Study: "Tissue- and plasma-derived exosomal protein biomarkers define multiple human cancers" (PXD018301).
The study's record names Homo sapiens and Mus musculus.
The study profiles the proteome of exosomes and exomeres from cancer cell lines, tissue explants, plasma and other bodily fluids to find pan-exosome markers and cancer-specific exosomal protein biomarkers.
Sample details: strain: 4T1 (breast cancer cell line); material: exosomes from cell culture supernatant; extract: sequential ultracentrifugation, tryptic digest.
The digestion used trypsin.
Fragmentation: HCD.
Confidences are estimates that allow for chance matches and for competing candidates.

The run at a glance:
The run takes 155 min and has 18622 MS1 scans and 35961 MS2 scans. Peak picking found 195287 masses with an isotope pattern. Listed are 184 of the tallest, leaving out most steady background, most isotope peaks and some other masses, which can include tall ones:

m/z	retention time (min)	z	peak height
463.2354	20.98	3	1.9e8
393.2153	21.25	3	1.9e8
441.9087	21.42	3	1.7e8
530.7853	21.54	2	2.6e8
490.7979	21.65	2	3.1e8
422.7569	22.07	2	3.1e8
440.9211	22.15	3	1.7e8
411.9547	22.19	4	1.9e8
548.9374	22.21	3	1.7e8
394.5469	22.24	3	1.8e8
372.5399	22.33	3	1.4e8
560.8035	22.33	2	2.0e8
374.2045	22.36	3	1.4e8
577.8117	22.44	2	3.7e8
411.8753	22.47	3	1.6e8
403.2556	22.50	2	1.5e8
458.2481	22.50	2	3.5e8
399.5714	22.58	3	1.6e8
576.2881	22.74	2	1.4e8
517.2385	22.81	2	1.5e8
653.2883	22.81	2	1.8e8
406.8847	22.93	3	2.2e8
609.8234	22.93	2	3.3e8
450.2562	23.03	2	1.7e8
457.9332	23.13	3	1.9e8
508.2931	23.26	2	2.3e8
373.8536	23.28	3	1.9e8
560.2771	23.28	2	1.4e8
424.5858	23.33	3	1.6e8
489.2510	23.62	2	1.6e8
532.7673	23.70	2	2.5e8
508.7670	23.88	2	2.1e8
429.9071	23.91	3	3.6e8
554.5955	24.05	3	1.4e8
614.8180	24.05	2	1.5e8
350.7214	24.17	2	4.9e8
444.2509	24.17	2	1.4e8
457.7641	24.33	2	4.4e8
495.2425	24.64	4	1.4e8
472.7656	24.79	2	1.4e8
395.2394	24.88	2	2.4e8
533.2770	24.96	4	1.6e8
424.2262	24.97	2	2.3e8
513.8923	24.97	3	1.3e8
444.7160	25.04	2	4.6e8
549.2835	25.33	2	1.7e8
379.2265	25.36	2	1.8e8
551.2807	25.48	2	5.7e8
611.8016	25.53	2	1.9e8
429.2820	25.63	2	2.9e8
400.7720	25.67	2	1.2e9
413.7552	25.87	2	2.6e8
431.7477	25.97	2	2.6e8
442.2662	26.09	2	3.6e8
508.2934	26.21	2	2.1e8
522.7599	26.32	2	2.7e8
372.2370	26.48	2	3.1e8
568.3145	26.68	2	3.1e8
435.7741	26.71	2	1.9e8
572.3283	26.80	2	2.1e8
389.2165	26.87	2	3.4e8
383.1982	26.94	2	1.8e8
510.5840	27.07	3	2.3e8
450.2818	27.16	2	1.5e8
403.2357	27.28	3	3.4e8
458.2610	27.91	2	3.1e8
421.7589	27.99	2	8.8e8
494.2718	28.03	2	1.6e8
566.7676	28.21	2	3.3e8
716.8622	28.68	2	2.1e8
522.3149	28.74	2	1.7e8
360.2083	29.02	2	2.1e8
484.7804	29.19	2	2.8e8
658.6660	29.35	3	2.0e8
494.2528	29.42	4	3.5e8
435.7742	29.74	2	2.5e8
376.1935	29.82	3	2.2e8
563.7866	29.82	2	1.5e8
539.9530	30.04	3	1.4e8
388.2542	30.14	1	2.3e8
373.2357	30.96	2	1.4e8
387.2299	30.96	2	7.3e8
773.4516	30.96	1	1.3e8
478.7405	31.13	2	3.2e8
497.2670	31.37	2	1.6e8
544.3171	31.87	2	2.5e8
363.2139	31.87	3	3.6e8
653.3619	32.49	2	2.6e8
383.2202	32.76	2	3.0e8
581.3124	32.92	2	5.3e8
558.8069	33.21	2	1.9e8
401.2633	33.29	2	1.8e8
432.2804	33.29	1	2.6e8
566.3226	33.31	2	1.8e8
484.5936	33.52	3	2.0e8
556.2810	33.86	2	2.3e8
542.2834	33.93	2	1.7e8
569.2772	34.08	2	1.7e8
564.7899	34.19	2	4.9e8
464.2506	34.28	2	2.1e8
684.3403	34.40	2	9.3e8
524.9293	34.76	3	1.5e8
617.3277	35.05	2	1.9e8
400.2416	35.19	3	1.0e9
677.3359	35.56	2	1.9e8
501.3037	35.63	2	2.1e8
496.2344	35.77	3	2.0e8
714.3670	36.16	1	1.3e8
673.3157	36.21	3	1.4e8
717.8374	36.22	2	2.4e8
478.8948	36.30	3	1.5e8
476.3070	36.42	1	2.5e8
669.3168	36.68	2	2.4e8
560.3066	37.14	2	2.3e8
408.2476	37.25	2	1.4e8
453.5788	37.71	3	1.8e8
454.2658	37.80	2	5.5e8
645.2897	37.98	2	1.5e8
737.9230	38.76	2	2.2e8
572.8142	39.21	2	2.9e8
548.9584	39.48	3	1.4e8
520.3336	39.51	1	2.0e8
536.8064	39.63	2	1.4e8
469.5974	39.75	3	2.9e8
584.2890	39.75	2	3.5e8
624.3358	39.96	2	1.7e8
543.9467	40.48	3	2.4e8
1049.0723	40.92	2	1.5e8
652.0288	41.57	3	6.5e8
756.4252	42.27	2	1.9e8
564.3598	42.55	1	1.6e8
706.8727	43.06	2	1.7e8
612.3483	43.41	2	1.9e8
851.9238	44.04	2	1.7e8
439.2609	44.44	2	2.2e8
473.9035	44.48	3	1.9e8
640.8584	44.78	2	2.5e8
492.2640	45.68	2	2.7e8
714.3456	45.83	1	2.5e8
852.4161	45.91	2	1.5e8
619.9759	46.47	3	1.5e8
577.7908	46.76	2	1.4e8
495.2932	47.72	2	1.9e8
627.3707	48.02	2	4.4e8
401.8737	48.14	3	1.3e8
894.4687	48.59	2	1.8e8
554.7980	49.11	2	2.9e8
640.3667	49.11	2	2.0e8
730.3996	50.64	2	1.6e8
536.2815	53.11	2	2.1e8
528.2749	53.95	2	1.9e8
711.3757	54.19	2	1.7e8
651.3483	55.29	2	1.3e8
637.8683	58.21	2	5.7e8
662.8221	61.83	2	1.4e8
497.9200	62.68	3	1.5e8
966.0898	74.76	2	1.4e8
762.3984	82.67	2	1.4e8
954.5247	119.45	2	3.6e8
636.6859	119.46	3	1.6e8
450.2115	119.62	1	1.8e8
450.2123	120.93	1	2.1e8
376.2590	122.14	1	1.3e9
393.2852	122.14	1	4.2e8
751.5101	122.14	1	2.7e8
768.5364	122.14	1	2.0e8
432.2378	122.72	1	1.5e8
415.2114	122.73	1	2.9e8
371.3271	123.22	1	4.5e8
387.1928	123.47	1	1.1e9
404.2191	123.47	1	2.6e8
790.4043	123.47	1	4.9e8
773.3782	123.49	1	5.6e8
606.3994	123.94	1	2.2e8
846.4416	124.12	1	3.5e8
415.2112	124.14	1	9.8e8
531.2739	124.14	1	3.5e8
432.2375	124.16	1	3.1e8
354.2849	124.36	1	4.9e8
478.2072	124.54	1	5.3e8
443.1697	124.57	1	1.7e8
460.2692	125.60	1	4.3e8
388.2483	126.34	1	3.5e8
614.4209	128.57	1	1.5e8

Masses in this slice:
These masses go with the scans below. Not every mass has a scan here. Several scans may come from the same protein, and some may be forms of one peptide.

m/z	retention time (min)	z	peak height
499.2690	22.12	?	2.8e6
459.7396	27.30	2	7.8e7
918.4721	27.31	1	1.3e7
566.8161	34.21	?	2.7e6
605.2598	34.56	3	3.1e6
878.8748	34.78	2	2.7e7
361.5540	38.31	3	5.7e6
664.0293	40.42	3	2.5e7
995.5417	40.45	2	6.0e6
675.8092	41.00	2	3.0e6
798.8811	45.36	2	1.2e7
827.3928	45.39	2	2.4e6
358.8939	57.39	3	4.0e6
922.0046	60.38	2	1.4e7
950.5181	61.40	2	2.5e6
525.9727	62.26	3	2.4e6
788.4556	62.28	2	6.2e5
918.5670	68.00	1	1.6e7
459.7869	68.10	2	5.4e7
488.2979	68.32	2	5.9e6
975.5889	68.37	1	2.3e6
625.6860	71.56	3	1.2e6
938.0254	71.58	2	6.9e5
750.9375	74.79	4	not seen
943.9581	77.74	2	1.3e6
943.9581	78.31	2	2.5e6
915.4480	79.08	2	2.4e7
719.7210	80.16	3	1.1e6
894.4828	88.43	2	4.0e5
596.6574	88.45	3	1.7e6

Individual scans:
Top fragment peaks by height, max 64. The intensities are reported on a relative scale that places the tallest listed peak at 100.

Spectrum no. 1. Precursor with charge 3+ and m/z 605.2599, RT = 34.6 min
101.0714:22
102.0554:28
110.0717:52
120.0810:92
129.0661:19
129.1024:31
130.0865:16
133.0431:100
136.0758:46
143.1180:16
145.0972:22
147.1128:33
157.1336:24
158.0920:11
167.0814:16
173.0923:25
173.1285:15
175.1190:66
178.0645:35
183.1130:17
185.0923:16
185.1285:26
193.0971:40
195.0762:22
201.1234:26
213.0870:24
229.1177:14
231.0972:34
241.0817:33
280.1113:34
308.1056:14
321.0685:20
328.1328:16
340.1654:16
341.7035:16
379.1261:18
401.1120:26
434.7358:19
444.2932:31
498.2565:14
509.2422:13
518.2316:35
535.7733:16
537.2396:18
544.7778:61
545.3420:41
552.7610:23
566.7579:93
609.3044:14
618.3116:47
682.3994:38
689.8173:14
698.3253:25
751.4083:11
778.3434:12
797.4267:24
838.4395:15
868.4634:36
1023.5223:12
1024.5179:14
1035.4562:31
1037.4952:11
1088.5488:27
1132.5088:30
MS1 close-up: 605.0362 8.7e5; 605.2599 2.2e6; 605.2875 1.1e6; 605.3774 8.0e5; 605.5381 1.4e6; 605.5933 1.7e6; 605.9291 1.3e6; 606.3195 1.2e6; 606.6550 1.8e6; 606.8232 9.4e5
Ions assigned: no assignments
Peptide: not identified

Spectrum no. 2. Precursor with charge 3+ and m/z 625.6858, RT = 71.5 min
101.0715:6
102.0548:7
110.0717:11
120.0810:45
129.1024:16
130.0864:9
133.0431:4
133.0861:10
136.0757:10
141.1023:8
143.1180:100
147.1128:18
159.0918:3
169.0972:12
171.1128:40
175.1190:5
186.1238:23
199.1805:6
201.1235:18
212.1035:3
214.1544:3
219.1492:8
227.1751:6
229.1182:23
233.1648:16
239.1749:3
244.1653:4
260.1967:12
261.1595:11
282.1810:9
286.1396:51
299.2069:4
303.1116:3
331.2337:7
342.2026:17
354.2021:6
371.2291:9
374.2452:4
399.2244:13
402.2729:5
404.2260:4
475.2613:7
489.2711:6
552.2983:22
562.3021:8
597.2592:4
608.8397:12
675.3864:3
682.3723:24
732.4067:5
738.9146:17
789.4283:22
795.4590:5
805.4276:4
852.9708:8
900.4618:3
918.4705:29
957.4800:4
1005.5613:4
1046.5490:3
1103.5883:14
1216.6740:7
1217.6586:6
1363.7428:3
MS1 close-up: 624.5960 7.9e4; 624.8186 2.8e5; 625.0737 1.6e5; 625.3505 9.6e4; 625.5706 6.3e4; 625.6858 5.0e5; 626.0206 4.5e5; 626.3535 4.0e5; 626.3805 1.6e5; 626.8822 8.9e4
Ions assigned: y1+ (147.1128) | y2+ (260.1967) | y3+ (331.2337) | y4+ (402.2729) | y5+ (562.3021) | y6+ (675.3864) | y7+ (732.4067) | y8+ (789.4283) | y9+ (918.4705) | y10+ (1103.5883) | y10++ (552.2983) | y11+ (1216.6740) | y11++ (608.8397) | y12+ (1363.7428) | y12++ (682.3723) | y13++ (738.9146) | y14++ (795.4590) | y15++ (852.9708) | b2+ (171.1128) | b3+ (286.1396) | b4+ (399.2244) | y1-H2O+ (129.1024) | y1-NH3+ (130.0864) | y9-H2O+ (900.4618) | a2+ (143.1180) | a4+ (371.2291) | LL-CO internal (199.1805) | LD-CO internal (201.1235) | LL internal (227.1751) | LD internal (229.1182) | LF-CO internal (233.1648) | LF internal (261.1595) | LK[Carbamidomethyl] internal (299.2069) | C[Carbamidomethyl]AA internal (303.1116) | LDL internal (342.2026) | LLF internal (374.2452) | DLLF internal (489.2711) | E immonium (102.0548) | F immonium (120.0810) | C(cam) immonium (133.0431)
Peptide: GLDLLFLK[Carbamidomethyl]EGGLC[Carbamidomethyl]AALK (prob. 90%)

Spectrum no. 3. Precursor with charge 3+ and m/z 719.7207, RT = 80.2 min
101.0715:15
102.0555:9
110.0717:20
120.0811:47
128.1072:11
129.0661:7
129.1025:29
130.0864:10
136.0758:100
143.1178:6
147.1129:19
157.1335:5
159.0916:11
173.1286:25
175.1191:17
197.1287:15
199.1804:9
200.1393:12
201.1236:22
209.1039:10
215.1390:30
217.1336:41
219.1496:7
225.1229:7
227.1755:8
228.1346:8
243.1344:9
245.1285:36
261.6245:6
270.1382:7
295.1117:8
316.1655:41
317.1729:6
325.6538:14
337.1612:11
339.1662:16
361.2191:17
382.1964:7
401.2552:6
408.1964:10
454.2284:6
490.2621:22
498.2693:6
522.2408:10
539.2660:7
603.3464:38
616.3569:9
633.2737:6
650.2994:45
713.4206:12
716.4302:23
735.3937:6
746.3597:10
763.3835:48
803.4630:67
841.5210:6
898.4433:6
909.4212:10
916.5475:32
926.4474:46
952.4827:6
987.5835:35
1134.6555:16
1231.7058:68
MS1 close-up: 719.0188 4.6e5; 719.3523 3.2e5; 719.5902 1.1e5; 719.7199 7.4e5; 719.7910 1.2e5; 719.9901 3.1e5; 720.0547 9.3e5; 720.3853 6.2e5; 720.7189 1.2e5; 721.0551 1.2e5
Ions assigned: y1+ (175.1191) | y3+ (361.2191) | y4+ (490.2621) | y5+ (603.3464) | y6+ (716.4302) | y7+ (803.4630) | y8+ (916.5475) | y9+ (987.5835) | y10+ (1134.6555) | y11+ (1231.7058) | y11++ (616.3569) | b2+ (209.1039) | b3+ (337.1612) | b4+ (408.1964) | b5+ (522.2408) | b5++ (261.6245) | b6+ (650.2994) | b6++ (325.6538) | b7+ (763.3835) | b7++ (382.1964) | b8+ (926.4474) | b6-NH3+ (633.2737) | b7-NH3+ (746.3597) | b8-NH3+ (909.4212) | a7+ (735.3937) | IS-CO internal (173.1286) | LI-CO internal (199.1804) | IS internal (201.1236) | IE-CO internal (215.1390) | PF-CO internal (217.1336) | IE-H2O internal (225.1229) | LI internal (227.1755) | IE internal (243.1344) | PF internal (245.1285) | PFA internal (316.1655) | Q immonium (101.0715) | E immonium (102.0555) | H immonium (110.0717) | F immonium (120.0811) | Y immonium (136.0758)
Peptide: AHQANQLYPFAISLIESVR (prob. 99%)

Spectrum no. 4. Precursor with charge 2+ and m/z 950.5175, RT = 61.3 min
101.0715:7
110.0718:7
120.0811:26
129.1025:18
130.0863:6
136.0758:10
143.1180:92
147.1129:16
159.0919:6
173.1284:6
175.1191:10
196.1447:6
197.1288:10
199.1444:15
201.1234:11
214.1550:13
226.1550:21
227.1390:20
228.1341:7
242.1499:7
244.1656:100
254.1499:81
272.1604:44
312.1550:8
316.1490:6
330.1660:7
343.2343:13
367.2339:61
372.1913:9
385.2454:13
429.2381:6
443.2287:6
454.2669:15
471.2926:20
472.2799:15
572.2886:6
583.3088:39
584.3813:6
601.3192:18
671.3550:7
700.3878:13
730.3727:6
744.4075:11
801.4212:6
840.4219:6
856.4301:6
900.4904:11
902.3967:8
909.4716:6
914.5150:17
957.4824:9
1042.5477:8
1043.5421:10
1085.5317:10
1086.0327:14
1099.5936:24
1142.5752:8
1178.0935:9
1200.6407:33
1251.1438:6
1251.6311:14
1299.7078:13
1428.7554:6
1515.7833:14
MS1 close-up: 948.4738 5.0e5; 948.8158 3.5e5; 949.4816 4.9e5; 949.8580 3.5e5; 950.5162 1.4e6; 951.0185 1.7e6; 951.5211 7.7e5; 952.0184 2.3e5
Ions assigned: y1+ (147.1129) | y2+ (244.1656) | y3+ (343.2343) | y5+ (471.2926) | y6+ (584.3813) | y7+ (744.4075) | y9+ (914.5150) | y11+ (1099.5936) | y12+ (1200.6407) | y13+ (1299.7078) | y14+ (1428.7554) | y15+ (1515.7833) | b2+ (272.1604) | b3+ (385.2454) | b4+ (472.2799) | b5+ (601.3192) | b6+ (700.3878) | b10+ (1043.5421) | y1-H2O+ (129.1025) | y1-NH3+ (130.0863) | y2-H2O+ (226.1550) | y2-NH3+ (227.1390) | b2-H2O+ (254.1499) | b3-H2O+ (367.2339) | b4-H2O+ (454.2669) | b5-H2O+ (583.3088) | a1+ (143.1180) | LS-CO internal (173.1284) | VP internal (197.1288) | LS internal (201.1234) | GAV internal (228.1341) | IGA internal (242.1499) | LSE-H2O internal (312.1550) | SEV internal (316.1490) | LSE internal (330.1660) | Q immonium (101.0715)
Peptide: [Carbamidomethyl]-LTLSEVTGQGLC[Carbamidomethyl]IGAVPK (prob. 75%) / something else (prob. 25%)

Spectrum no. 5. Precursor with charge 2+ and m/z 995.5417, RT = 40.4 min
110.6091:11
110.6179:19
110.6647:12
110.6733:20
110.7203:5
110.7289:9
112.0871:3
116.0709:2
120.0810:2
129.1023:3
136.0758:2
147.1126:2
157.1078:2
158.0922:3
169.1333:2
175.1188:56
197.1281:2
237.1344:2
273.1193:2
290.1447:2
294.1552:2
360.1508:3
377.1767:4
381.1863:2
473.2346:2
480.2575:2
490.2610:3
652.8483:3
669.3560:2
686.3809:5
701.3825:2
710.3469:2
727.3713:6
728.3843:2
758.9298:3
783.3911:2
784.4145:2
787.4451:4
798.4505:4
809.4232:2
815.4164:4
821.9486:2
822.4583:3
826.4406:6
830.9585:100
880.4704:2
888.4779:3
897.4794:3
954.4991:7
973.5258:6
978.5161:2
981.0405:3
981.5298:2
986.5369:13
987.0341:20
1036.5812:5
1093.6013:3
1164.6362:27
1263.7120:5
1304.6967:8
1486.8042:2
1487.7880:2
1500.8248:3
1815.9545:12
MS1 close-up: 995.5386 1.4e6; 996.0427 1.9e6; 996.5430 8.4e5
Ions assigned: y1+ (175.1188) | y2+ (290.1447) | y3+ (377.1767) | y4+ (490.2610) | y6+ (686.3809) | y8+ (897.4794) | y9+ (954.4991) | y11+ (1164.6362) | y12+ (1263.7120) | y14++ (758.9298) | y15++ (787.4451) | y16++ (830.9585) | y17++ (888.4779) | b7+ (727.3713) | b8+ (826.4406) | b10+ (1036.5812) | b11+ (1093.6013) | b13+ (1304.6967) | b13++ (652.8483) | b14++ (701.3825) | b15+ (1500.8248) | b18+ (1815.9545) | y1-H2O+ (157.1078) | y1-NH3+ (158.0922) | y2-NH3+ (273.1193) | y3-NH3+ (360.1508) | y4-NH3+ (473.2346) | y6-NH3+ (669.3560) | y7-NH3+ (783.3911) | y16-H2O++ (821.9486) | b2-H2O+ (197.1281) | b7-NH3+ (710.3469) | b8-NH3+ (809.4232) | b16-H2O++ (798.4505) | prec-H2O++ (986.5369) | prec-NH3++ (987.0341) | R-NH3 immonium (112.0871)
Peptide: ITDSGPRVPIGPNPVLSDR (prob. 99%)

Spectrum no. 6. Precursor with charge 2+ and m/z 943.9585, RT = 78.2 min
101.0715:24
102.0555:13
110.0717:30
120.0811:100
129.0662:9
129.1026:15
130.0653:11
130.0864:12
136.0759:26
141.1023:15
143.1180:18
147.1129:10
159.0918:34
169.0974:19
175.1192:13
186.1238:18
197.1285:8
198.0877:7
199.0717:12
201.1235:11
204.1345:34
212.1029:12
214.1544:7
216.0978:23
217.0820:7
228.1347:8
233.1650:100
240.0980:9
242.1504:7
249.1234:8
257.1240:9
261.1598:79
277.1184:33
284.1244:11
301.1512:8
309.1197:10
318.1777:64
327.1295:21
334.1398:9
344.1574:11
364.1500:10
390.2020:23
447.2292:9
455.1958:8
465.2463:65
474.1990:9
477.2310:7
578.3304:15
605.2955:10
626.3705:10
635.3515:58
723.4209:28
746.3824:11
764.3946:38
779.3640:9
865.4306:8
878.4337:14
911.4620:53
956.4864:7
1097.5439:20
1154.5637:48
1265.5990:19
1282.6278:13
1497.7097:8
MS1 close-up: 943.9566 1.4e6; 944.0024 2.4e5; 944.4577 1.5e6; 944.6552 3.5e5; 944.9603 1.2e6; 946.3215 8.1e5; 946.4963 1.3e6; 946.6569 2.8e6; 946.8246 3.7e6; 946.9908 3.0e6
Ions assigned: no assignments
Peptide: no peptide assigned

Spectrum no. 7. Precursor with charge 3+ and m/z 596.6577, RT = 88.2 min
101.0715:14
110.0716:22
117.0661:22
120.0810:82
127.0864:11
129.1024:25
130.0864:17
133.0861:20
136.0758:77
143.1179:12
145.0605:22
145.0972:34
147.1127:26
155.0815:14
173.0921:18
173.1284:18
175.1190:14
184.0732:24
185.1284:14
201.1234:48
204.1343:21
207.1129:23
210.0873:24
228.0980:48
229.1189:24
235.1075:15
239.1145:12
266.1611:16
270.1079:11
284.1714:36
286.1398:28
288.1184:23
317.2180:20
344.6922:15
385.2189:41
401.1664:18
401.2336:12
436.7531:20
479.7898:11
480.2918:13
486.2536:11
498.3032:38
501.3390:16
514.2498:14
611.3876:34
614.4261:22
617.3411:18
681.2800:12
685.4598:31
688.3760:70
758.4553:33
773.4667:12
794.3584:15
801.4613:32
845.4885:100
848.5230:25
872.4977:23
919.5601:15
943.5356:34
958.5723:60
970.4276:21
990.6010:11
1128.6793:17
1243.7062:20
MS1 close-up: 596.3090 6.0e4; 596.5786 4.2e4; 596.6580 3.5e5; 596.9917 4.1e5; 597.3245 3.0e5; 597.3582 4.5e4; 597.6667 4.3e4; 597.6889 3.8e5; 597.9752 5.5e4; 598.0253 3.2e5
Ions assigned: y1+ (147.1127) | y2+ (284.1714) | y3+ (385.2189) | y4+ (498.3032) | y5+ (611.3876) | y6+ (758.4553) | y7+ (845.4885) | y8+ (958.5723) | y8++ (479.7898) | y10+ (1128.6793) | y11+ (1243.7062) | b2+ (145.0605) | y1-H2O+ (129.1024) | y1-NH3+ (130.0864) | y2-H2O+ (266.1611) | y4-H2O+ (480.2918) | b3-H2O+ (228.0980) | a2+ (117.0661) | TAD-H2O internal (270.1079) | LDG internal (286.1398) | TAD internal (288.1184) | DLDG internal (401.1664) | H immonium (110.0716) | F immonium (120.0810)
Peptide: GSTADLDGLLSFLLTHK (prob. 99%)

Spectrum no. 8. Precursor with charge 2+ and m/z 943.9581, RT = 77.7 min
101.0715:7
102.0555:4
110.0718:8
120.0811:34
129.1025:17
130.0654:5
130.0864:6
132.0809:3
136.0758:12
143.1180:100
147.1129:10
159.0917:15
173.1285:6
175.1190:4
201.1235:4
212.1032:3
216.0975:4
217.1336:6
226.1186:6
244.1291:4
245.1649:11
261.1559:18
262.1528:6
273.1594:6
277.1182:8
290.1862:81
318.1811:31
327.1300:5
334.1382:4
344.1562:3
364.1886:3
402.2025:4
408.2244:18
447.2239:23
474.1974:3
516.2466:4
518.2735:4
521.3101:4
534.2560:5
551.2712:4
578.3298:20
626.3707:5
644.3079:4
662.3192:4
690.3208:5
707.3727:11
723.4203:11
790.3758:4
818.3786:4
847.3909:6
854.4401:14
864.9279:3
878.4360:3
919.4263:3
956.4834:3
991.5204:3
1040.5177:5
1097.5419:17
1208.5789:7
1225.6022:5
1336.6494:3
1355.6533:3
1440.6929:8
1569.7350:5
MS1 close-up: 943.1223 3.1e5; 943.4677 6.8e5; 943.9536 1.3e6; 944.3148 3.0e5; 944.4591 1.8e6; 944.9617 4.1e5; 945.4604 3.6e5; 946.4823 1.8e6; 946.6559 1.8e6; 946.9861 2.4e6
Ions assigned: y1+ (147.1129) | y2+ (261.1559) | y3+ (408.2244) | y4+ (521.3101) | y5+ (578.3298) | y6+ (707.3727) | y7+ (854.4401) | y8+ (1040.5177) | y9+ (1097.5419) | y10+ (1225.6022) | y12+ (1440.6929) | y13+ (1569.7350) | b2+ (318.1811) | b3+ (447.2239) | b4+ (534.2560) | b5+ (662.3192) | b6+ (790.3758) | b7+ (847.3909) | y1-H2O+ (129.1025) | y1-NH3+ (130.0864) | y2-NH3+ (244.1291) | y10-NH3+ (1208.5789) | b4-H2O+ (516.2466) | b5-H2O+ (644.3079) | a1+ (143.1180) | a2+ (290.1862) | SQ internal (216.0975) | FE internal (277.1182) | FEG internal (334.1382) | SQQ internal (344.1562) | Q immonium (101.0715) | E immonium (102.0555) | F immonium (120.0811) | W immonium (159.0917)
Peptide: [Carbamidomethyl]-LFESQQGWFEGLFNK (prob. 70%) / something else (prob. 30%)

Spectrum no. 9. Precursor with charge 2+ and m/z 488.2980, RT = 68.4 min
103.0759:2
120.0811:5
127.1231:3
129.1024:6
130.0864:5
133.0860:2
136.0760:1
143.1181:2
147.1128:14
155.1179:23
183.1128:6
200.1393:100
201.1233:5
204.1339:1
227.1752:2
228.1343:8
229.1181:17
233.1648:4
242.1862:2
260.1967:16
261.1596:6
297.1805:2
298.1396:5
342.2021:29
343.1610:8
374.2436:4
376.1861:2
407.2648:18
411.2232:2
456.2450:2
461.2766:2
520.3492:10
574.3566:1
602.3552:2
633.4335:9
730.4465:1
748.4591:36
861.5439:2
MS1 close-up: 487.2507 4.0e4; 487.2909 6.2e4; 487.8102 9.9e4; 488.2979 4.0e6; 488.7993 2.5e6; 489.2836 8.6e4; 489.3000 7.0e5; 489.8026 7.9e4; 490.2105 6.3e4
Ions assigned: y1+ (147.1128) | y2+ (260.1967) | y3+ (407.2648) | y4+ (520.3492) | y5+ (633.4335) | y6+ (748.4591) | y7+ (861.5439) | b2+ (228.1343) | b3+ (343.1610) | b4+ (456.2450) | y1-H2O+ (129.1024) | y1-NH3+ (130.0864) | y2-H2O+ (242.1862) | y6-H2O+ (730.4465) | a2+ (200.1393) | LD-CO internal (201.1233) | LL internal (227.1752) | LD internal (229.1181) | LF-CO internal (233.1648) | LF internal (261.1596) | LDL internal (342.2021) | LLF internal (374.2436) | F immonium (120.0811)
Peptide: [Carbamidomethyl]-GLDLLFLK (prob. 85%) / something else (prob. 15%)

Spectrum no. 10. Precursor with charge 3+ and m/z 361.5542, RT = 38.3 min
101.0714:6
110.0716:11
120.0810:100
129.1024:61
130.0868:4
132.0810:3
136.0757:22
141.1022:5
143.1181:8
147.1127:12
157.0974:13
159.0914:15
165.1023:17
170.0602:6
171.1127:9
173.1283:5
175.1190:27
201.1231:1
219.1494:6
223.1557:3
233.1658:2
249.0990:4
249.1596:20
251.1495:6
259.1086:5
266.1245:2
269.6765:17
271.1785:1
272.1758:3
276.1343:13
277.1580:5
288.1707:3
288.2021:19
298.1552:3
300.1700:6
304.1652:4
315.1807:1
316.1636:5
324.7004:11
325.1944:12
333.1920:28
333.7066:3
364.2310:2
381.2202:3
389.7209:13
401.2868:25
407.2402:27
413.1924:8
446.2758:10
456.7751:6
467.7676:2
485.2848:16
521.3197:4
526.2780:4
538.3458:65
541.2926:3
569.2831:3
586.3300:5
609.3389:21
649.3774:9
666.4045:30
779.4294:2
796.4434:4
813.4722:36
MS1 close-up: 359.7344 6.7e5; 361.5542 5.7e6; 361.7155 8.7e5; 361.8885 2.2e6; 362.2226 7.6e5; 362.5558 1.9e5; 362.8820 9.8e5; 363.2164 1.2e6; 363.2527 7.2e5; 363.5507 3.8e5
Ions assigned: y1+ (175.1190) | y2+ (288.2021) | y3+ (401.2868) | y4+ (538.3458) | y4++ (269.6765) | y5+ (666.4045) | y5++ (333.7066) | y6+ (813.4722) | y6++ (407.2402) | y7++ (456.7751) | y8++ (485.2848) | b2+ (171.1127) | y2-NH3+ (271.1785) | y4-NH3+ (521.3197) | y5-NH3+ (649.3774) | y5-NH3++ (325.1944) | y6-NH3+ (796.4434) | a2+ (143.1181) | GV-CO internal (129.1024) | GV internal (157.0974) | HI-CO internal (223.1557) | HI internal (251.1495) | QH internal (266.1245) | FQ internal (276.1343) | GVF internal (304.1652) | HII internal (364.2310) | FQH internal (413.1924) | FQHI internal (526.2780) | Q immonium (101.0714) | H immonium (110.0716) | F immonium (120.0810)
Peptide: IGVFQHIIR (prob. 99%)

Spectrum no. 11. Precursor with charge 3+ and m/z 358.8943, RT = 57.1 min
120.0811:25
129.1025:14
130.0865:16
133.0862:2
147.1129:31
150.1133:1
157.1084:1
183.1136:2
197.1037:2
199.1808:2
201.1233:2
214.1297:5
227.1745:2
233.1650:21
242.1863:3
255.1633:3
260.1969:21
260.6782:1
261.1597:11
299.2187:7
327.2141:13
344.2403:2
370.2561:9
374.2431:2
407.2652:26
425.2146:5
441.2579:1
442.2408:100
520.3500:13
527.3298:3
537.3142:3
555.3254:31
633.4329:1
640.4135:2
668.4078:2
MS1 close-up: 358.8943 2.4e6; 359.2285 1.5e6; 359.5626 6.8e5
Compared with scan 9, the neutral mass is about 99.08 Da heavier. Recurring here: scan 9's y1+, y2+, y3+, y4+ and y5+. Moved by the same mass: that scan's b2+ to 327.2141 (b3+ here), b3+ to 442.2408 (b4+ here), b4+ to 555.3254 (b5+ here).
Ions assigned: y1+ (147.1129) | y2+ (260.1969) | y3+ (407.2652) | y4+ (520.3500) | y4++ (260.6782) | y5+ (633.4329) | b2+ (214.1297) | b3+ (327.2141) | b4+ (442.2408) | b5+ (555.3254) | b6+ (668.4078) | y1-H2O+ (129.1025) | y1-NH3+ (130.0865) | y2-H2O+ (242.1863) | b2-NH3+ (197.1037) | b4-NH3+ (425.2146) | b5-H2O+ (537.3142) | a3+ (299.2187) | a5+ (527.3298) | a6+ (640.4135) | LL-CO internal (199.1808) | LL internal (227.1745) | LF-CO internal (233.1650) | LF internal (261.1597) | LLF internal (374.2431) | F immonium (120.0811)
Peptide: RGLDLLFLK (prob. 99%)

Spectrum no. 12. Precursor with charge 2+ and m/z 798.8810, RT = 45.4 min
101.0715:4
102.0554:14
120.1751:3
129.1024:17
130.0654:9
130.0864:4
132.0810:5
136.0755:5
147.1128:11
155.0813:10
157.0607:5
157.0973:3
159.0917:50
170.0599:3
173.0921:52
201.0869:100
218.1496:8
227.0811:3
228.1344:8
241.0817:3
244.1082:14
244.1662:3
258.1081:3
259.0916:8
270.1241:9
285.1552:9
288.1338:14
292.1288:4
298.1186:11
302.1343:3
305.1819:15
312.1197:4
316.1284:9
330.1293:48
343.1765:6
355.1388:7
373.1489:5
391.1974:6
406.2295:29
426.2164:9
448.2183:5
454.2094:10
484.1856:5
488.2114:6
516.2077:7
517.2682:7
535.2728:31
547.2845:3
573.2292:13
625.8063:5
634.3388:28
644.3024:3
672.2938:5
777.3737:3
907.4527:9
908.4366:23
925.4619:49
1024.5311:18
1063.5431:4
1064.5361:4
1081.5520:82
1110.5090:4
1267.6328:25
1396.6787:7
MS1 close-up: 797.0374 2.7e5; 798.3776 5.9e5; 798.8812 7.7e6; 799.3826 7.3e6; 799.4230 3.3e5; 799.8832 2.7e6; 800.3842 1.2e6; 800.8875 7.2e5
Ions assigned: y1+ (147.1128) | y2+ (218.1496) | y3+ (305.1819) | y4+ (406.2295) | y5+ (535.2728) | y6+ (634.3388) | y8+ (925.4619) | y9+ (1024.5311) | y10+ (1081.5520) | y11+ (1267.6328) | y12+ (1396.6787) | b2+ (201.0869) | b3+ (330.1293) | b4+ (516.2077) | b5+ (573.2292) | b6+ (672.2938) | y1-H2O+ (129.1024) | y1-NH3+ (130.0864) | y8-H2O+ (907.4527) | y8-NH3+ (908.4366) | y10-H2O+ (1063.5431) | y11-NH3++ (625.8063) | b3-H2O+ (312.1197) | a2+ (173.0921) | a3+ (302.1343) | a4+ (488.2114) | a6+ (644.3024) | GV internal (157.0973) | VQ internal (228.1344) | EE-H2O internal (241.0817) | WG internal (244.1082) | EE internal (259.0916) | GVQ internal (285.1552) | EW-CO internal (288.1338) | QY internal (292.1288) | EW-H2O internal (298.1186) | EW internal (316.1284) | WGV internal (343.1765) | EWG-H2O internal (355.1388) | EWG internal (373.1489) | VQY internal (391.1974) | GVQY internal (448.2183) | Q immonium (101.0715) | E immonium (102.0554) | Y immonium (136.0755) | W immonium (159.0917)
Peptide: AEEWGVQYVETSAK (prob. 99%)

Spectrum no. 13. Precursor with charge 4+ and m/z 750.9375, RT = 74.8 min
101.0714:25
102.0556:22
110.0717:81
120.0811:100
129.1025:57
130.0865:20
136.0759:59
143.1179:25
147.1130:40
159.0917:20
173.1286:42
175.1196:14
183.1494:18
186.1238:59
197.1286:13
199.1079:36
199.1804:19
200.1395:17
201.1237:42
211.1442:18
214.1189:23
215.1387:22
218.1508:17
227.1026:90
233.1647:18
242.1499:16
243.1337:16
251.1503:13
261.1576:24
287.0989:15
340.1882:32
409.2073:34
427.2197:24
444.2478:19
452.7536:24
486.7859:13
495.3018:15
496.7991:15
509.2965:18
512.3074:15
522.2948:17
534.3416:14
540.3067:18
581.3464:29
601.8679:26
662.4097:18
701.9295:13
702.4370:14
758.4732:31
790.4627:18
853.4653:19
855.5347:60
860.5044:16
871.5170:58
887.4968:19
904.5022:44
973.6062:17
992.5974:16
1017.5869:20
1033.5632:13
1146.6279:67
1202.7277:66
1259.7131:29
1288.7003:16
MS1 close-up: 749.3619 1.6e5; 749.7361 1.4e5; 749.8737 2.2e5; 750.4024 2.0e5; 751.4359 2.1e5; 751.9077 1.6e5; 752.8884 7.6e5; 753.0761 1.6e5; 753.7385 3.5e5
Ions assigned: y1+ (147.1130) | y2+ (218.1508) | y7+ (758.4732) | y8+ (855.5347) | y9+ (992.5974) | y9++ (496.7991) | y11+ (1202.7277) | y11++ (601.8679) | y13++ (701.9295) | y16++ (871.5170) | y16+++ (581.3464) | b5+ (534.3416) | b7+ (790.4627) | b8+ (904.5022) | b8++ (452.7536) | b9+ (1017.5869) | b9++ (509.2965) | b10+ (1146.6279) | b11+ (1259.7131) | y1-H2O+ (129.1025) | y1-NH3+ (130.0865) | y2-H2O+ (200.1395) | y2-NH3+ (201.1237) | a2+ (143.1179) | IP-CO internal (183.1494) | NV-CO internal (186.1238) | IT-H2O internal (197.1286) | PE-CO internal (199.1079) | IP internal (211.1442) | NV internal (214.1189) | IT internal (215.1387) | PE internal (227.1026) | LQ internal (242.1499) | IE internal (243.1337) | LH internal (251.1503) | EIP internal (340.1882) | PEIS internal (427.2197) | PEISL internal (540.3067) | Q immonium (101.0714) | E immonium (102.0556) | H immonium (110.0717) | y13++ M+1 (702.4370)
Peptide: GLLHLQQNIEIPEISLPIHPIITNVAK (prob. 99%)

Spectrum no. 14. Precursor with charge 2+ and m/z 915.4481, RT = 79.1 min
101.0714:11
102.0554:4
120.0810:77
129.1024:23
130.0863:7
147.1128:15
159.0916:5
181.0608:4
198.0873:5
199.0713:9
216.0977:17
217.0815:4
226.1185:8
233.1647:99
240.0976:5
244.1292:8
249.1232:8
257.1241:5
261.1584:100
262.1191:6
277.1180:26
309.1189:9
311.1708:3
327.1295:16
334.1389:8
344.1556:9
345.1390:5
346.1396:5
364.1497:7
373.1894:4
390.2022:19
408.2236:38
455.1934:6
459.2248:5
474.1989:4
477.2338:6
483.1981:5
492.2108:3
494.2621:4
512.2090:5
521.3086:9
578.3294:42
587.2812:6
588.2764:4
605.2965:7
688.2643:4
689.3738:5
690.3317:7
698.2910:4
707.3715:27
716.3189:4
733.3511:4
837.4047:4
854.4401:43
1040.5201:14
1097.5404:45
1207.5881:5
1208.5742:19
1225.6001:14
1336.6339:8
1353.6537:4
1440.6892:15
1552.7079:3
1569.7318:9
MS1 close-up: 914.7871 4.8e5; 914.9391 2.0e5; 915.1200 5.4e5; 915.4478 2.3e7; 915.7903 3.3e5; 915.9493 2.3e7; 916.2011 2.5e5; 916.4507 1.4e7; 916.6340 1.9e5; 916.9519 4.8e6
Ions assigned: y1+ (147.1128) | y3+ (408.2236) | y4+ (521.3086) | y5+ (578.3294) | y6+ (707.3715) | y7+ (854.4401) | y8+ (1040.5201) | y9+ (1097.5404) | y10+ (1225.6001) | y11+ (1353.6537) | y12+ (1440.6892) | b2+ (261.1584) | b3+ (390.2022) | b4+ (477.2338) | b5+ (605.2965) | b6+ (733.3511) | b13+ (1569.7318) | y1-H2O+ (129.1024) | y1-NH3+ (130.0863) | y2-NH3+ (244.1292) | y10-H2O+ (1207.5881) | y10-NH3+ (1208.5742) | y11-NH3+ (1336.6339) | b4-H2O+ (459.2248) | b5-H2O+ (587.2812) | b6-NH3+ (716.3189) | b13-NH3+ (1552.7079) | a2+ (233.1647) | SQ-H2O internal (198.0873) | ES-H2O internal (199.0713) | SQ internal (216.0977) | ES internal (217.0815) | FE-CO internal (249.1232) | QQ internal (257.1241) | FN internal (262.1191) | FE internal (277.1180) | ESQ-H2O internal (327.1295) | FEG internal (334.1389) | SQQ internal (344.1556) | ESQ internal (345.1390) | FES-H2O internal (346.1396) | FES internal (364.1497) | FESQ internal (492.2108) | Q immonium (101.0714) | E immonium (102.0554) | F immonium (120.0810) | W immonium (159.0916)
Peptide: LFESQQGWFEGLFNK (prob. 99%)

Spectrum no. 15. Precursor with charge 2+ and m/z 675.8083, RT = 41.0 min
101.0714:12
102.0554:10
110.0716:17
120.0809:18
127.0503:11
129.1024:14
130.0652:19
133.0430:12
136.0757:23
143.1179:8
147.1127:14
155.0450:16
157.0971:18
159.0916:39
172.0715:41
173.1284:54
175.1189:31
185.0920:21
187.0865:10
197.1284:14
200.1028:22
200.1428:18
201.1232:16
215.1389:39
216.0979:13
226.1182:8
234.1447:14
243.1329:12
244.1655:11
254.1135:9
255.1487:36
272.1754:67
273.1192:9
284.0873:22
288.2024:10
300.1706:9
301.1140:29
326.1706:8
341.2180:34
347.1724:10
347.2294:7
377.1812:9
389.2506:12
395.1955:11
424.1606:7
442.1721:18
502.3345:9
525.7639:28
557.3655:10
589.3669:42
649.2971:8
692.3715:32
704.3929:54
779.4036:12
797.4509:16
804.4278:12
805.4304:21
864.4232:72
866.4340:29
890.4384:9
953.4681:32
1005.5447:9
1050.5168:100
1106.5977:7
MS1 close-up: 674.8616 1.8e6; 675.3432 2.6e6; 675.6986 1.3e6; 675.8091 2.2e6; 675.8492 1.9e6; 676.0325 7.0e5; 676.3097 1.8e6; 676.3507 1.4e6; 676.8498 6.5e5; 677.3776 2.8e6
Ions assigned: y1+ (175.1189) | y2+ (288.2024) | y3+ (389.2506) | y4+ (502.3345) | y5+ (589.3669) | y6+ (704.3929) | y7+ (864.4232) | b2+ (172.0715) | b3+ (301.1140) | b2-NH3+ (155.0450) | b3-NH3+ (284.0873) | a3+ (273.1192) | E immonium (102.0554) | C(cam) immonium (133.0430) | W immonium (159.0916)
Peptide: GNEWC[Carbamidomethyl]N[Deamidated]SLTIR (prob. 99%)

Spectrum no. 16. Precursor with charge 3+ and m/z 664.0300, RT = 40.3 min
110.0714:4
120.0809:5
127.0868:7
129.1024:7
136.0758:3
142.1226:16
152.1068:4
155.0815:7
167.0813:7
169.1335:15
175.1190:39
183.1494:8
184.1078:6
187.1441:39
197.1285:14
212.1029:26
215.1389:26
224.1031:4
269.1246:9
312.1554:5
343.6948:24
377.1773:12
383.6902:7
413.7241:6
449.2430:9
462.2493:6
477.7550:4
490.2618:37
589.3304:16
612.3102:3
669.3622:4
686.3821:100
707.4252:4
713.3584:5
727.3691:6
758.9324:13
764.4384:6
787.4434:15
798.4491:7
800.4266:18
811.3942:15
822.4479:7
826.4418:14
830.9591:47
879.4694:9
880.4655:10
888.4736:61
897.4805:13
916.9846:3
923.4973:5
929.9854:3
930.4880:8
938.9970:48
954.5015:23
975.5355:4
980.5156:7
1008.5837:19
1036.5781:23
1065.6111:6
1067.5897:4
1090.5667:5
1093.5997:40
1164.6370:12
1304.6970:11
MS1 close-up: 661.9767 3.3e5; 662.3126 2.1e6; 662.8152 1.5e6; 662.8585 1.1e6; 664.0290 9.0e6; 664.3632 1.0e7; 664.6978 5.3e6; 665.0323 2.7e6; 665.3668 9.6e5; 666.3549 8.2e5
The same neutral mass as scan 5, in a different charge state and at about the same time. Recurring here: scan 5's y6+, y8+, y9+, y11+, y14++, y15++, y16++ and y17++.
Ions assigned: y1+ (175.1190) | y3+ (377.1773) | y4+ (490.2618) | y5+ (589.3304) | y6+ (686.3821) | y6++ (343.6948) | y7+ (800.4266) | y8+ (897.4805) | y8++ (449.2430) | y9+ (954.5015) | y9++ (477.7550) | y10+ (1067.5897) | y11+ (1164.6370) | y14++ (758.9324) | y15++ (787.4434) | y16++ (830.9591) | y17++ (888.4736) | y18++ (938.9970) | b2+ (215.1389) | b7+ (727.3691) | b8+ (826.4418) | b8++ (413.7241) | b9+ (923.4973) | b9++ (462.2493) | b10+ (1036.5781) | b11+ (1093.5997) | b13+ (1304.6970) | y6-NH3+ (669.3622) | y8-H2O+ (879.4694) | y16-NH3++ (822.4479) | y18-H2O++ (929.9854) | y18-NH3++ (930.4880) | b2-H2O+ (197.1285) | b3-H2O+ (312.1554) | b16-H2O++ (798.4491) | a2+ (187.1441) | a10+ (1008.5837) | a11+ (1065.6111) | GP-CO internal (127.0868) | GP internal (155.0815) | PN-CO internal (184.1078) | PN internal (212.1029) | GPN internal (269.1246) | y8-H2O+ M+1 (880.4655)
Peptide: ITDSGPRVPIGPNPVLSDR (prob. 99%)

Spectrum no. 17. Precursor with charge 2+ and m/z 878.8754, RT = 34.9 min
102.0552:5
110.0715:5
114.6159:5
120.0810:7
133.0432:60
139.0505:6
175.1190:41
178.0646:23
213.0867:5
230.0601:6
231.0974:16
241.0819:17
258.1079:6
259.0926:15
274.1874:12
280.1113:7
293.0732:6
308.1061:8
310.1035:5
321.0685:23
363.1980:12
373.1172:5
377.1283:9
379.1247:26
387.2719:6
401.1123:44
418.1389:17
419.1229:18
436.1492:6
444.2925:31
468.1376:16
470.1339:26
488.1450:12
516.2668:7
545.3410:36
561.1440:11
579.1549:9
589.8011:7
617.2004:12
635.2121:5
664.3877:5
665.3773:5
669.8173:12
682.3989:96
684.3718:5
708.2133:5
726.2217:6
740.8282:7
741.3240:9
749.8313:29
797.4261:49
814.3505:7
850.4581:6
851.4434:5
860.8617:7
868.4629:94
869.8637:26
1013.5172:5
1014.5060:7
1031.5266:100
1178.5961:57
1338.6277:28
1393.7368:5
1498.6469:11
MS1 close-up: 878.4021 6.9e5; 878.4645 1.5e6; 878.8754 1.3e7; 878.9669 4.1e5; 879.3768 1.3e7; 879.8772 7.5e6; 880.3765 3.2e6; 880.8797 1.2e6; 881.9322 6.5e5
Ions assigned: y1+ (175.1190) | y2+ (274.1874) | y3+ (387.2719) | y4+ (444.2925) | y5+ (545.3410) | y6+ (682.3989) | y7+ (797.4261) | y8+ (868.4629) | y9+ (1031.5266) | y9++ (516.2668) | y10+ (1178.5961) | y10++ (589.8011) | y11+ (1338.6277) | y11++ (669.8173) | y12+ (1498.6469) | y12++ (749.8313) | y13++ (814.3505) | b2+ (259.0926) | b3+ (419.1229) | b4+ (579.1549) | b5+ (726.2217) | y6-H2O+ (664.3877) | y6-NH3+ (665.3773) | y8-H2O+ (850.4581) | y8-NH3+ (851.4434) | y9-H2O+ (1013.5172) | y9-NH3+ (1014.5060) | y12-H2O++ (740.8282) | y12-NH3++ (741.3240) | b2-H2O+ (241.0819) | b3-H2O+ (401.1123) | b4-H2O+ (561.1440) | b5-H2O+ (708.2133) | a1+ (102.0552) | a2+ (231.0974) | prec-H2O++ (869.8637) | C[Carbamidomethyl]F-CO internal (280.1113) | C[Carbamidomethyl]C[Carbamidomethyl]-CO internal (293.0732) | C[Carbamidomethyl]F internal (308.1061) | C[Carbamidomethyl]C[Carbamidomethyl] internal (321.0685) | C[Carbamidomethyl]C[Carbamidomethyl]F internal (468.1376) | H immonium (110.0715) | F immonium (120.0810) | C(cam) immonium (133.0432)
Peptide: EEC[Carbamidomethyl]C[Carbamidomethyl]FYADHTGLVR (prob. 70%) / EEC[Carbamidomethyl]C[Carbamidomethyl]FYADHTGIVR (prob. 30%)

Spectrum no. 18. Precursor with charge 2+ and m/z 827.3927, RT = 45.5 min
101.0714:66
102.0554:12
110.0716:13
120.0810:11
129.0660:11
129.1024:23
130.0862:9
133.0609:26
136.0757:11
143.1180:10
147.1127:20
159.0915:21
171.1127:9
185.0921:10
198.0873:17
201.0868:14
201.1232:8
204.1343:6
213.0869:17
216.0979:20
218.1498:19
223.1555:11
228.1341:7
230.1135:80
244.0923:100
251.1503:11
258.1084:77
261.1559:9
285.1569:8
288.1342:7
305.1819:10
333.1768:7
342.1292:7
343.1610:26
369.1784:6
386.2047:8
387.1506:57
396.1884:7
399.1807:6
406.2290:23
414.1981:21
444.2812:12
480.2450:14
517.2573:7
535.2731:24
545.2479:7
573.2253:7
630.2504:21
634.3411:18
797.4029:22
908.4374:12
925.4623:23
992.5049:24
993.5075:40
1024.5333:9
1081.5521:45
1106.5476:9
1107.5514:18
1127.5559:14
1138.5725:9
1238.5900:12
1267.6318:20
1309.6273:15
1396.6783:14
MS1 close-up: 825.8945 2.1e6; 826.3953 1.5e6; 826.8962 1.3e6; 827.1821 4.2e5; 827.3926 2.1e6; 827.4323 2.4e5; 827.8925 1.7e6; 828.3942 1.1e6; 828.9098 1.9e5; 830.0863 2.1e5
Relative to scan 12, this peptide measures about 57.02 Da heavier. Shared peaks include scan 12's y4+, y5+, y6+, y8+, y9+, y10+, y11+ and y12+. Shifted by that mass: scan 12's b2+ to 258.1084, b3+ to 387.1506, b4+ to 573.2253, b5+ to 630.2504.
Ions assigned: y1+ (147.1127) | y2+ (218.1498) | y3+ (305.1819) | y4+ (406.2290) | y5+ (535.2731) | y6+ (634.3411) | y7+ (797.4029) | y8+ (925.4623) | y9+ (1024.5333) | y10+ (1081.5521) | y11+ (1267.6318) | y12+ (1396.6783) | b1+ (129.0660) | b2+ (258.1084) | b3+ (387.1506) | b4+ (573.2253) | b5+ (630.2504) | y1-H2O+ (129.1024) | y1-NH3+ (130.0862) | y2-NH3+ (201.1232) | y5-H2O+ (517.2573) | y8-NH3+ (908.4374) | a1+ (101.0714) | a2+ (230.1135) | VQ internal (228.1341) | GVQ internal (285.1569) | E immonium (102.0554) | Y immonium (136.0757) | W immonium (159.0915)
Peptide: [Carbamidomethyl]-AEEWGVQYVETSAK (prob. 80%) / AE[Carbamidomethyl]EWGVQYVETSAK (prob. 5%)

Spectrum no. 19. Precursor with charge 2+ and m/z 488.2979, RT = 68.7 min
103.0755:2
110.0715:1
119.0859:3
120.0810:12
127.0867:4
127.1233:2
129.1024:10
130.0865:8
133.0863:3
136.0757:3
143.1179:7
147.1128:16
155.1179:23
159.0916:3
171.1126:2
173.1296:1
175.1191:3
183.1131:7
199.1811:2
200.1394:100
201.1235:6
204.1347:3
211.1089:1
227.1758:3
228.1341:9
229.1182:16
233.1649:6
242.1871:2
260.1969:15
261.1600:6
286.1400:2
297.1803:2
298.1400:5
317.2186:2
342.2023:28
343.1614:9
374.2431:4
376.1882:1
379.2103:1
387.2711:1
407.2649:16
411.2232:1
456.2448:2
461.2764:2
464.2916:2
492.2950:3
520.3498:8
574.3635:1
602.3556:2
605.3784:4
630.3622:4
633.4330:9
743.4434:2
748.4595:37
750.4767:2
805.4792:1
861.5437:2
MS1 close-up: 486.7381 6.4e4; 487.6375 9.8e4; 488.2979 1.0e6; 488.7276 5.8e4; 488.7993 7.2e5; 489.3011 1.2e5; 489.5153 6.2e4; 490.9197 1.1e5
Same precursor as scan 9 and at about the same time. Shared peaks include scan 9's b4+, y1+, y2+, y3+, y4+, y5+, y6+ and y7+.
Ions assigned: y1+ (147.1128) | y2+ (260.1969) | y3+ (407.2649) | y4+ (520.3498) | y5+ (633.4330) | y5++ (317.2186) | y6+ (748.4595) | y7+ (861.5437) | b2+ (228.1341) | b3+ (343.1614) | b4+ (456.2448) | y1-H2O+ (129.1024) | y1-NH3+ (130.0865) | y2-H2O+ (242.1871) | a2+ (200.1394) | LL-CO internal (199.1811) | LD-CO internal (201.1235) | LL internal (227.1758) | LD internal (229.1182) | LF-CO internal (233.1649) | LF internal (261.1600) | LDL internal (342.2023) | LLF internal (374.2431) | F immonium (120.0810)
Peptide: [Carbamidomethyl]-GLDLLFLK (prob. 85%) / something else (prob. 15%)

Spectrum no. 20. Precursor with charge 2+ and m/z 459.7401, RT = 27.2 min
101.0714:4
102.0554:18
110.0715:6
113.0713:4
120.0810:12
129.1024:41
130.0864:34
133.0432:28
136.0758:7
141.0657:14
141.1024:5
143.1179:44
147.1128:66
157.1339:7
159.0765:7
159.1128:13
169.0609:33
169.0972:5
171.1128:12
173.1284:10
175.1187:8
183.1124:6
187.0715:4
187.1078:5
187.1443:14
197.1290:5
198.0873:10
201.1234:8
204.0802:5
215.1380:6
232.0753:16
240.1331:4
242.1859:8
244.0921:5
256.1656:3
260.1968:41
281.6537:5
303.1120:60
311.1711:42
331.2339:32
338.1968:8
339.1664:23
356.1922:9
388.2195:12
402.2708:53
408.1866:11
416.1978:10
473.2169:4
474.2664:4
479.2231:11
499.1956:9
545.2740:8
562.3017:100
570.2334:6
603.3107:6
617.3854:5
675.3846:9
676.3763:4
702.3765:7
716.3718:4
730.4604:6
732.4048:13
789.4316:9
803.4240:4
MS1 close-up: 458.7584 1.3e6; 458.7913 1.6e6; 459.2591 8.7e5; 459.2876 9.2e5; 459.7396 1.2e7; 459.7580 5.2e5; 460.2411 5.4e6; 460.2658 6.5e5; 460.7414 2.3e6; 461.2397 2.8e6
Relative to scan 2, the neutral mass is about 956.57 Da lighter. Recurring here: scan 2's y1+, y2+, y3+, y4+, y5+, y6+, y7+ and y8+.
Ions assigned: y1+ (147.1128) | y2+ (260.1968) | y3+ (331.2339) | y4+ (402.2708) | y5+ (562.3017) | y5++ (281.6537) | y6+ (675.3846) | y6++ (338.1968) | y7+ (732.4048) | y8+ (789.4316) | b2+ (187.0715) | b3+ (244.0921) | y1-H2O+ (129.1024) | y1-NH3+ (130.0864) | y2-H2O+ (242.1859) | y5-NH3+ (545.2740) | b2-H2O+ (169.0609) | b4-H2O+ (339.1664) | b5-H2O+ (499.1956) | b6-H2O+ (570.2334) | a1+ (102.0554) | a2+ (159.0765) | GL-CO internal (143.1179) | GL internal (171.1128) | C[Carbamidomethyl]A-CO internal (204.0802) | C[Carbamidomethyl]A internal (232.0753) | AAL internal (256.1656) | C[Carbamidomethyl]AA internal (303.1120) | LC[Carbamidomethyl]AA internal (416.1978) | C(cam) immonium (133.0432)
Peptide: EGGLC[Carbamidomethyl]AALK (prob. 99%)

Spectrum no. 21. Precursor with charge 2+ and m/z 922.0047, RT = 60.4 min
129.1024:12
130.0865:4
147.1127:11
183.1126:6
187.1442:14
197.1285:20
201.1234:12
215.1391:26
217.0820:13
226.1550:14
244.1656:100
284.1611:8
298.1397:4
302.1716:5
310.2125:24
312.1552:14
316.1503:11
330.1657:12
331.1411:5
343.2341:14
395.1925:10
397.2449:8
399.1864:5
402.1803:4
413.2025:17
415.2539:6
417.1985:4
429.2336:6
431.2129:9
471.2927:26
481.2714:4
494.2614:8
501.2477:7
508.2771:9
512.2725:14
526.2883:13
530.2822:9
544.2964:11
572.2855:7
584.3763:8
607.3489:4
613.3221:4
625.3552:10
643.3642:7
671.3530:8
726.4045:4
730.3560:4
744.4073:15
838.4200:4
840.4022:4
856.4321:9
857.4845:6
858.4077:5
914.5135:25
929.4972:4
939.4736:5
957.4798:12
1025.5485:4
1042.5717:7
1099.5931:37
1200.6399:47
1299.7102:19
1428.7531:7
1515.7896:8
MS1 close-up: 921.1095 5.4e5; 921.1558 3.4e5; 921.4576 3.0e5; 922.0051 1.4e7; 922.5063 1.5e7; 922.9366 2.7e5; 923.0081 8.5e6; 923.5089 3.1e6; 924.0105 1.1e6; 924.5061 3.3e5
Ions assigned: y1+ (147.1127) | y2+ (244.1656) | y3+ (343.2341) | y5+ (471.2927) | y6+ (584.3763) | y8+ (857.4845) | y9+ (914.5135) | y10+ (1042.5717) | y12+ (1200.6399) | y13+ (1299.7102) | y14+ (1428.7531) | y15+ (1515.7896) | b2+ (215.1391) | b4+ (415.2539) | b5+ (544.2964) | b6+ (643.3642) | b7+ (744.4073) | b9+ (929.4972) | b11+ (1099.5931) | y1-H2O+ (129.1024) | y1-NH3+ (130.0865) | y2-H2O+ (226.1550) | y10-NH3+ (1025.5485) | b2-H2O+ (197.1285) | b3-H2O+ (310.2125) | b4-H2O+ (397.2449) | b5-H2O+ (526.2883) | b6-H2O+ (625.3552) | b7-H2O+ (726.4045) | a2+ (187.1442) | LS-H2O internal (183.1126) | LS internal (201.1234) | SE internal (217.0820) | TLS-H2O internal (284.1611) | SEV-H2O internal (298.1397) | TLS internal (302.1716) | LSE-H2O internal (312.1552) | SEV internal (316.1503) | LSE internal (330.1657) | GLC[Carbamidomethyl] internal (331.1411) | C[Carbamidomethyl]IGA internal (402.1803) | SEVT internal (417.1985) | LSEV internal (429.2336) | TLSE internal (431.2129)
Peptide: LTLSEVTGQGLC[Carbamidomethyl]IGAVPK (prob. 99%)

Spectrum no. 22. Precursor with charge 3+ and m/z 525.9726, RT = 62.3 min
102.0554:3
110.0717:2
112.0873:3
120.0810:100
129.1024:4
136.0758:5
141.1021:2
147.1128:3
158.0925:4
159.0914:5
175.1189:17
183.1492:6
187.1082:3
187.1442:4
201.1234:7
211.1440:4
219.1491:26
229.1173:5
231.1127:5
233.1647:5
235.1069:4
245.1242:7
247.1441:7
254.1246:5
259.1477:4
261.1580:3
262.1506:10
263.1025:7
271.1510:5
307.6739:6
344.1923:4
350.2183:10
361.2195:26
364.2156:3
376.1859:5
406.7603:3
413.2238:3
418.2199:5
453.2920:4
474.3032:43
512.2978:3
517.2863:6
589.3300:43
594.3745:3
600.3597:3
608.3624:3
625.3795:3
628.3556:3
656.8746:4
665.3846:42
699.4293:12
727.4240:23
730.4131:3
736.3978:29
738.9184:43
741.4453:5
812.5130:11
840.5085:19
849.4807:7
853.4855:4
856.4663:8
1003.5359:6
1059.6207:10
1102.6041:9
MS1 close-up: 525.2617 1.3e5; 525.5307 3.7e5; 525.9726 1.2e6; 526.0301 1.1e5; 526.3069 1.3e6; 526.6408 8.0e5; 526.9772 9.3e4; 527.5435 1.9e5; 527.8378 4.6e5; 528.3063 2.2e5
Ions assigned: y1+ (175.1189) | y2+ (262.1506) | y3+ (361.2195) | y4+ (474.3032) | y5+ (589.3300) | y6+ (736.3978) | y7+ (849.4807) | y9+ (1059.6207) | y10++ (608.3624) | y11++ (665.3846) | y12++ (738.9184) | b2+ (247.1441) | b4+ (517.2863) | b4++ (259.1477) | b5++ (307.6739) | b6+ (727.4240) | b6++ (364.2156) | b7+ (840.5085) | b9+ (1102.6041) | y1-NH3+ (158.0925) | y2-NH3+ (245.1242) | y3-NH3+ (344.1923) | y11-NH3++ (656.8746) | y12-NH3++ (730.4131) | a2+ (219.1491) | a6+ (699.4293) | a7+ (812.5130) | PI-CO internal (183.1492) | VS internal (187.1082) | DI-CO internal (201.1234) | PI internal (211.1440) | DI internal (229.1173) | LF-CO internal (233.1647) | FD-CO internal (235.1069) | LF internal (261.1580) | FD internal (263.1025) | NR internal (271.1510) | LFD internal (376.1859) | FNR internal (418.2199) | R-NH3 immonium (112.0873) | F immonium (120.0810)
Peptide: VFNRPILFDIVSR (prob. 99%)

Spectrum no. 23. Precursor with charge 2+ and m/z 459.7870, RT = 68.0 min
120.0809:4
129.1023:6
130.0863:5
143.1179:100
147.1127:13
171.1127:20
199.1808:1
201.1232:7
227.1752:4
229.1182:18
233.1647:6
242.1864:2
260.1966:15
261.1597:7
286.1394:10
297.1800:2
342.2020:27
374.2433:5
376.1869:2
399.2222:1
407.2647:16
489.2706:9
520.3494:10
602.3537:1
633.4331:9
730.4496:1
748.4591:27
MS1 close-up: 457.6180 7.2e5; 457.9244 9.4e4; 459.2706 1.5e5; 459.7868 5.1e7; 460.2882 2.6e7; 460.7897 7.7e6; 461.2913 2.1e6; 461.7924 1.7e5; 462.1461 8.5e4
Relative to scan 19, this peptide measures about 57.02 Da lighter. Recurring here: that scan's y1+, y2+, y3+, y4+, y5+ and y6+. Moved by the same mass: scan 19's b2+ to 171.1127, b3+ to 286.1394, b4+ to 399.2222.
Ions assigned: y1+ (147.1127) | y2+ (260.1966) | y3+ (407.2647) | y4+ (520.3494) | y5+ (633.4331) | y6+ (748.4591) | b2+ (171.1127) | b3+ (286.1394) | b4+ (399.2222) | y1-H2O+ (129.1023) | y1-NH3+ (130.0863) | y2-H2O+ (242.1864) | y6-H2O+ (730.4496) | a2+ (143.1179) | LL-CO internal (199.1808) | LD-CO internal (201.1232) | LL internal (227.1752) | LD internal (229.1182) | LF-CO internal (233.1647) | LF internal (261.1597) | LDL internal (342.2020) | LLF internal (374.2433) | DLLF internal (489.2706) | F immonium (120.0809)
Peptide: GLDLLFLK (prob. 99%)

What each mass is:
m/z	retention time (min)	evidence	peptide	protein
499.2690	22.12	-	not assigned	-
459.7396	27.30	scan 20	EGGLC[Carbamidomethyl]AALK	env (or a close relative)
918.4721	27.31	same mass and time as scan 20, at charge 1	EGGLC[Carbamidomethyl]AALK	env (or a close relative)
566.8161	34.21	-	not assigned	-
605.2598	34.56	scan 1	not assigned	-
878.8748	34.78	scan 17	EEC[Carbamidomethyl]C[Carbamidomethyl]FYADHTGLVR (I or L uncertain)	env
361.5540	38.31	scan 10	IGVFQHIIR	Trpv4
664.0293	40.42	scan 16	ITDSGPRVPIGPNPVLSDR	env
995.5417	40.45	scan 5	ITDSGPRVPIGPNPVLSDR	env
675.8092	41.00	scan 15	GNEWC[Carbamidomethyl]N[Deamidated]SLTIR	env
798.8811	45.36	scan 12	AEEWGVQYVETSAK	Ralb
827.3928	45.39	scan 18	[Carbamidomethyl]-AEEWGVQYVETSAK (site uncertain)	Ralb
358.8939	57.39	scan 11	RGLDLLFLK	env (or a close relative)
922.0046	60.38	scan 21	LTLSEVTGQGLC[Carbamidomethyl]IGAVPK	env
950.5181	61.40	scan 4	[Carbamidomethyl]-LTLSEVTGQGLC[Carbamidomethyl]IGAVPK (uncertain)	env, if the peptide is right
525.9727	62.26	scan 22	VFNRPILFDIVSR	Trpv4
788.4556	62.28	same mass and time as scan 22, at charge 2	VFNRPILFDIVSR	Trpv4
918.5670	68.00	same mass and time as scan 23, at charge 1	GLDLLFLK	env (or a close relative)
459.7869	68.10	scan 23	GLDLLFLK	env (or a close relative)
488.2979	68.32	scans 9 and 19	[Carbamidomethyl]-GLDLLFLK	env (or a close relative)
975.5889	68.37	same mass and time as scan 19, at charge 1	[Carbamidomethyl]-GLDLLFLK	env (or a close relative)
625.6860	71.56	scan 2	GLDLLFLK[Carbamidomethyl]EGGLC[Carbamidomethyl]AALK	env (or a close relative)
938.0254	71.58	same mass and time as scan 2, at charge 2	GLDLLFLK[Carbamidomethyl]EGGLC[Carbamidomethyl]AALK	env (or a close relative)
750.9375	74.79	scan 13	GLLHLQQNIEIPEISLPIHPIITNVAK	Dync1h1
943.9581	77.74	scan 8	[Carbamidomethyl]-LFESQQGWFEGLFNK (uncertain)	env, if the peptide is right
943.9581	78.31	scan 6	not assigned	-
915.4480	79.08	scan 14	LFESQQGWFEGLFNK	env
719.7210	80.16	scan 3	AHQANQLYPFAISLIESVR	Dync1h1
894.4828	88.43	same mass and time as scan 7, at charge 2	GSTADLDGLLSFLLTHK	Trpv4
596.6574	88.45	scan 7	GSTADLDGLLSFLLTHK	Trpv4

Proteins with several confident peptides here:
- Scans 2, 5, 9, 11, 14, 15, 16, 17, 19, 20, 21 and 23: 9 peptides of Envelope glycoprotein (env, Q60589). These scans cover residues 211-221, 259-277, 375-392, 543-574 and 590-604 of its 669 residues. 4 of the peptides could also come from a close relative. Scans 4 and 8 may belong here too.
- Scans 3 and 13: 2 peptides of Cytoplasmic dynein 1 heavy chain 1 (Dync1h1, Q9JHU4). These scans cover residues 190-216 and 766-784 of its 4644 residues.
- Scans 7, 10 and 22: 3 peptides of Transient receptor potential cation channel subfamily V member 4 (Trpv4, Q9EPK8). These scans cover residues 148-177 and 383-391 of its 871 residues.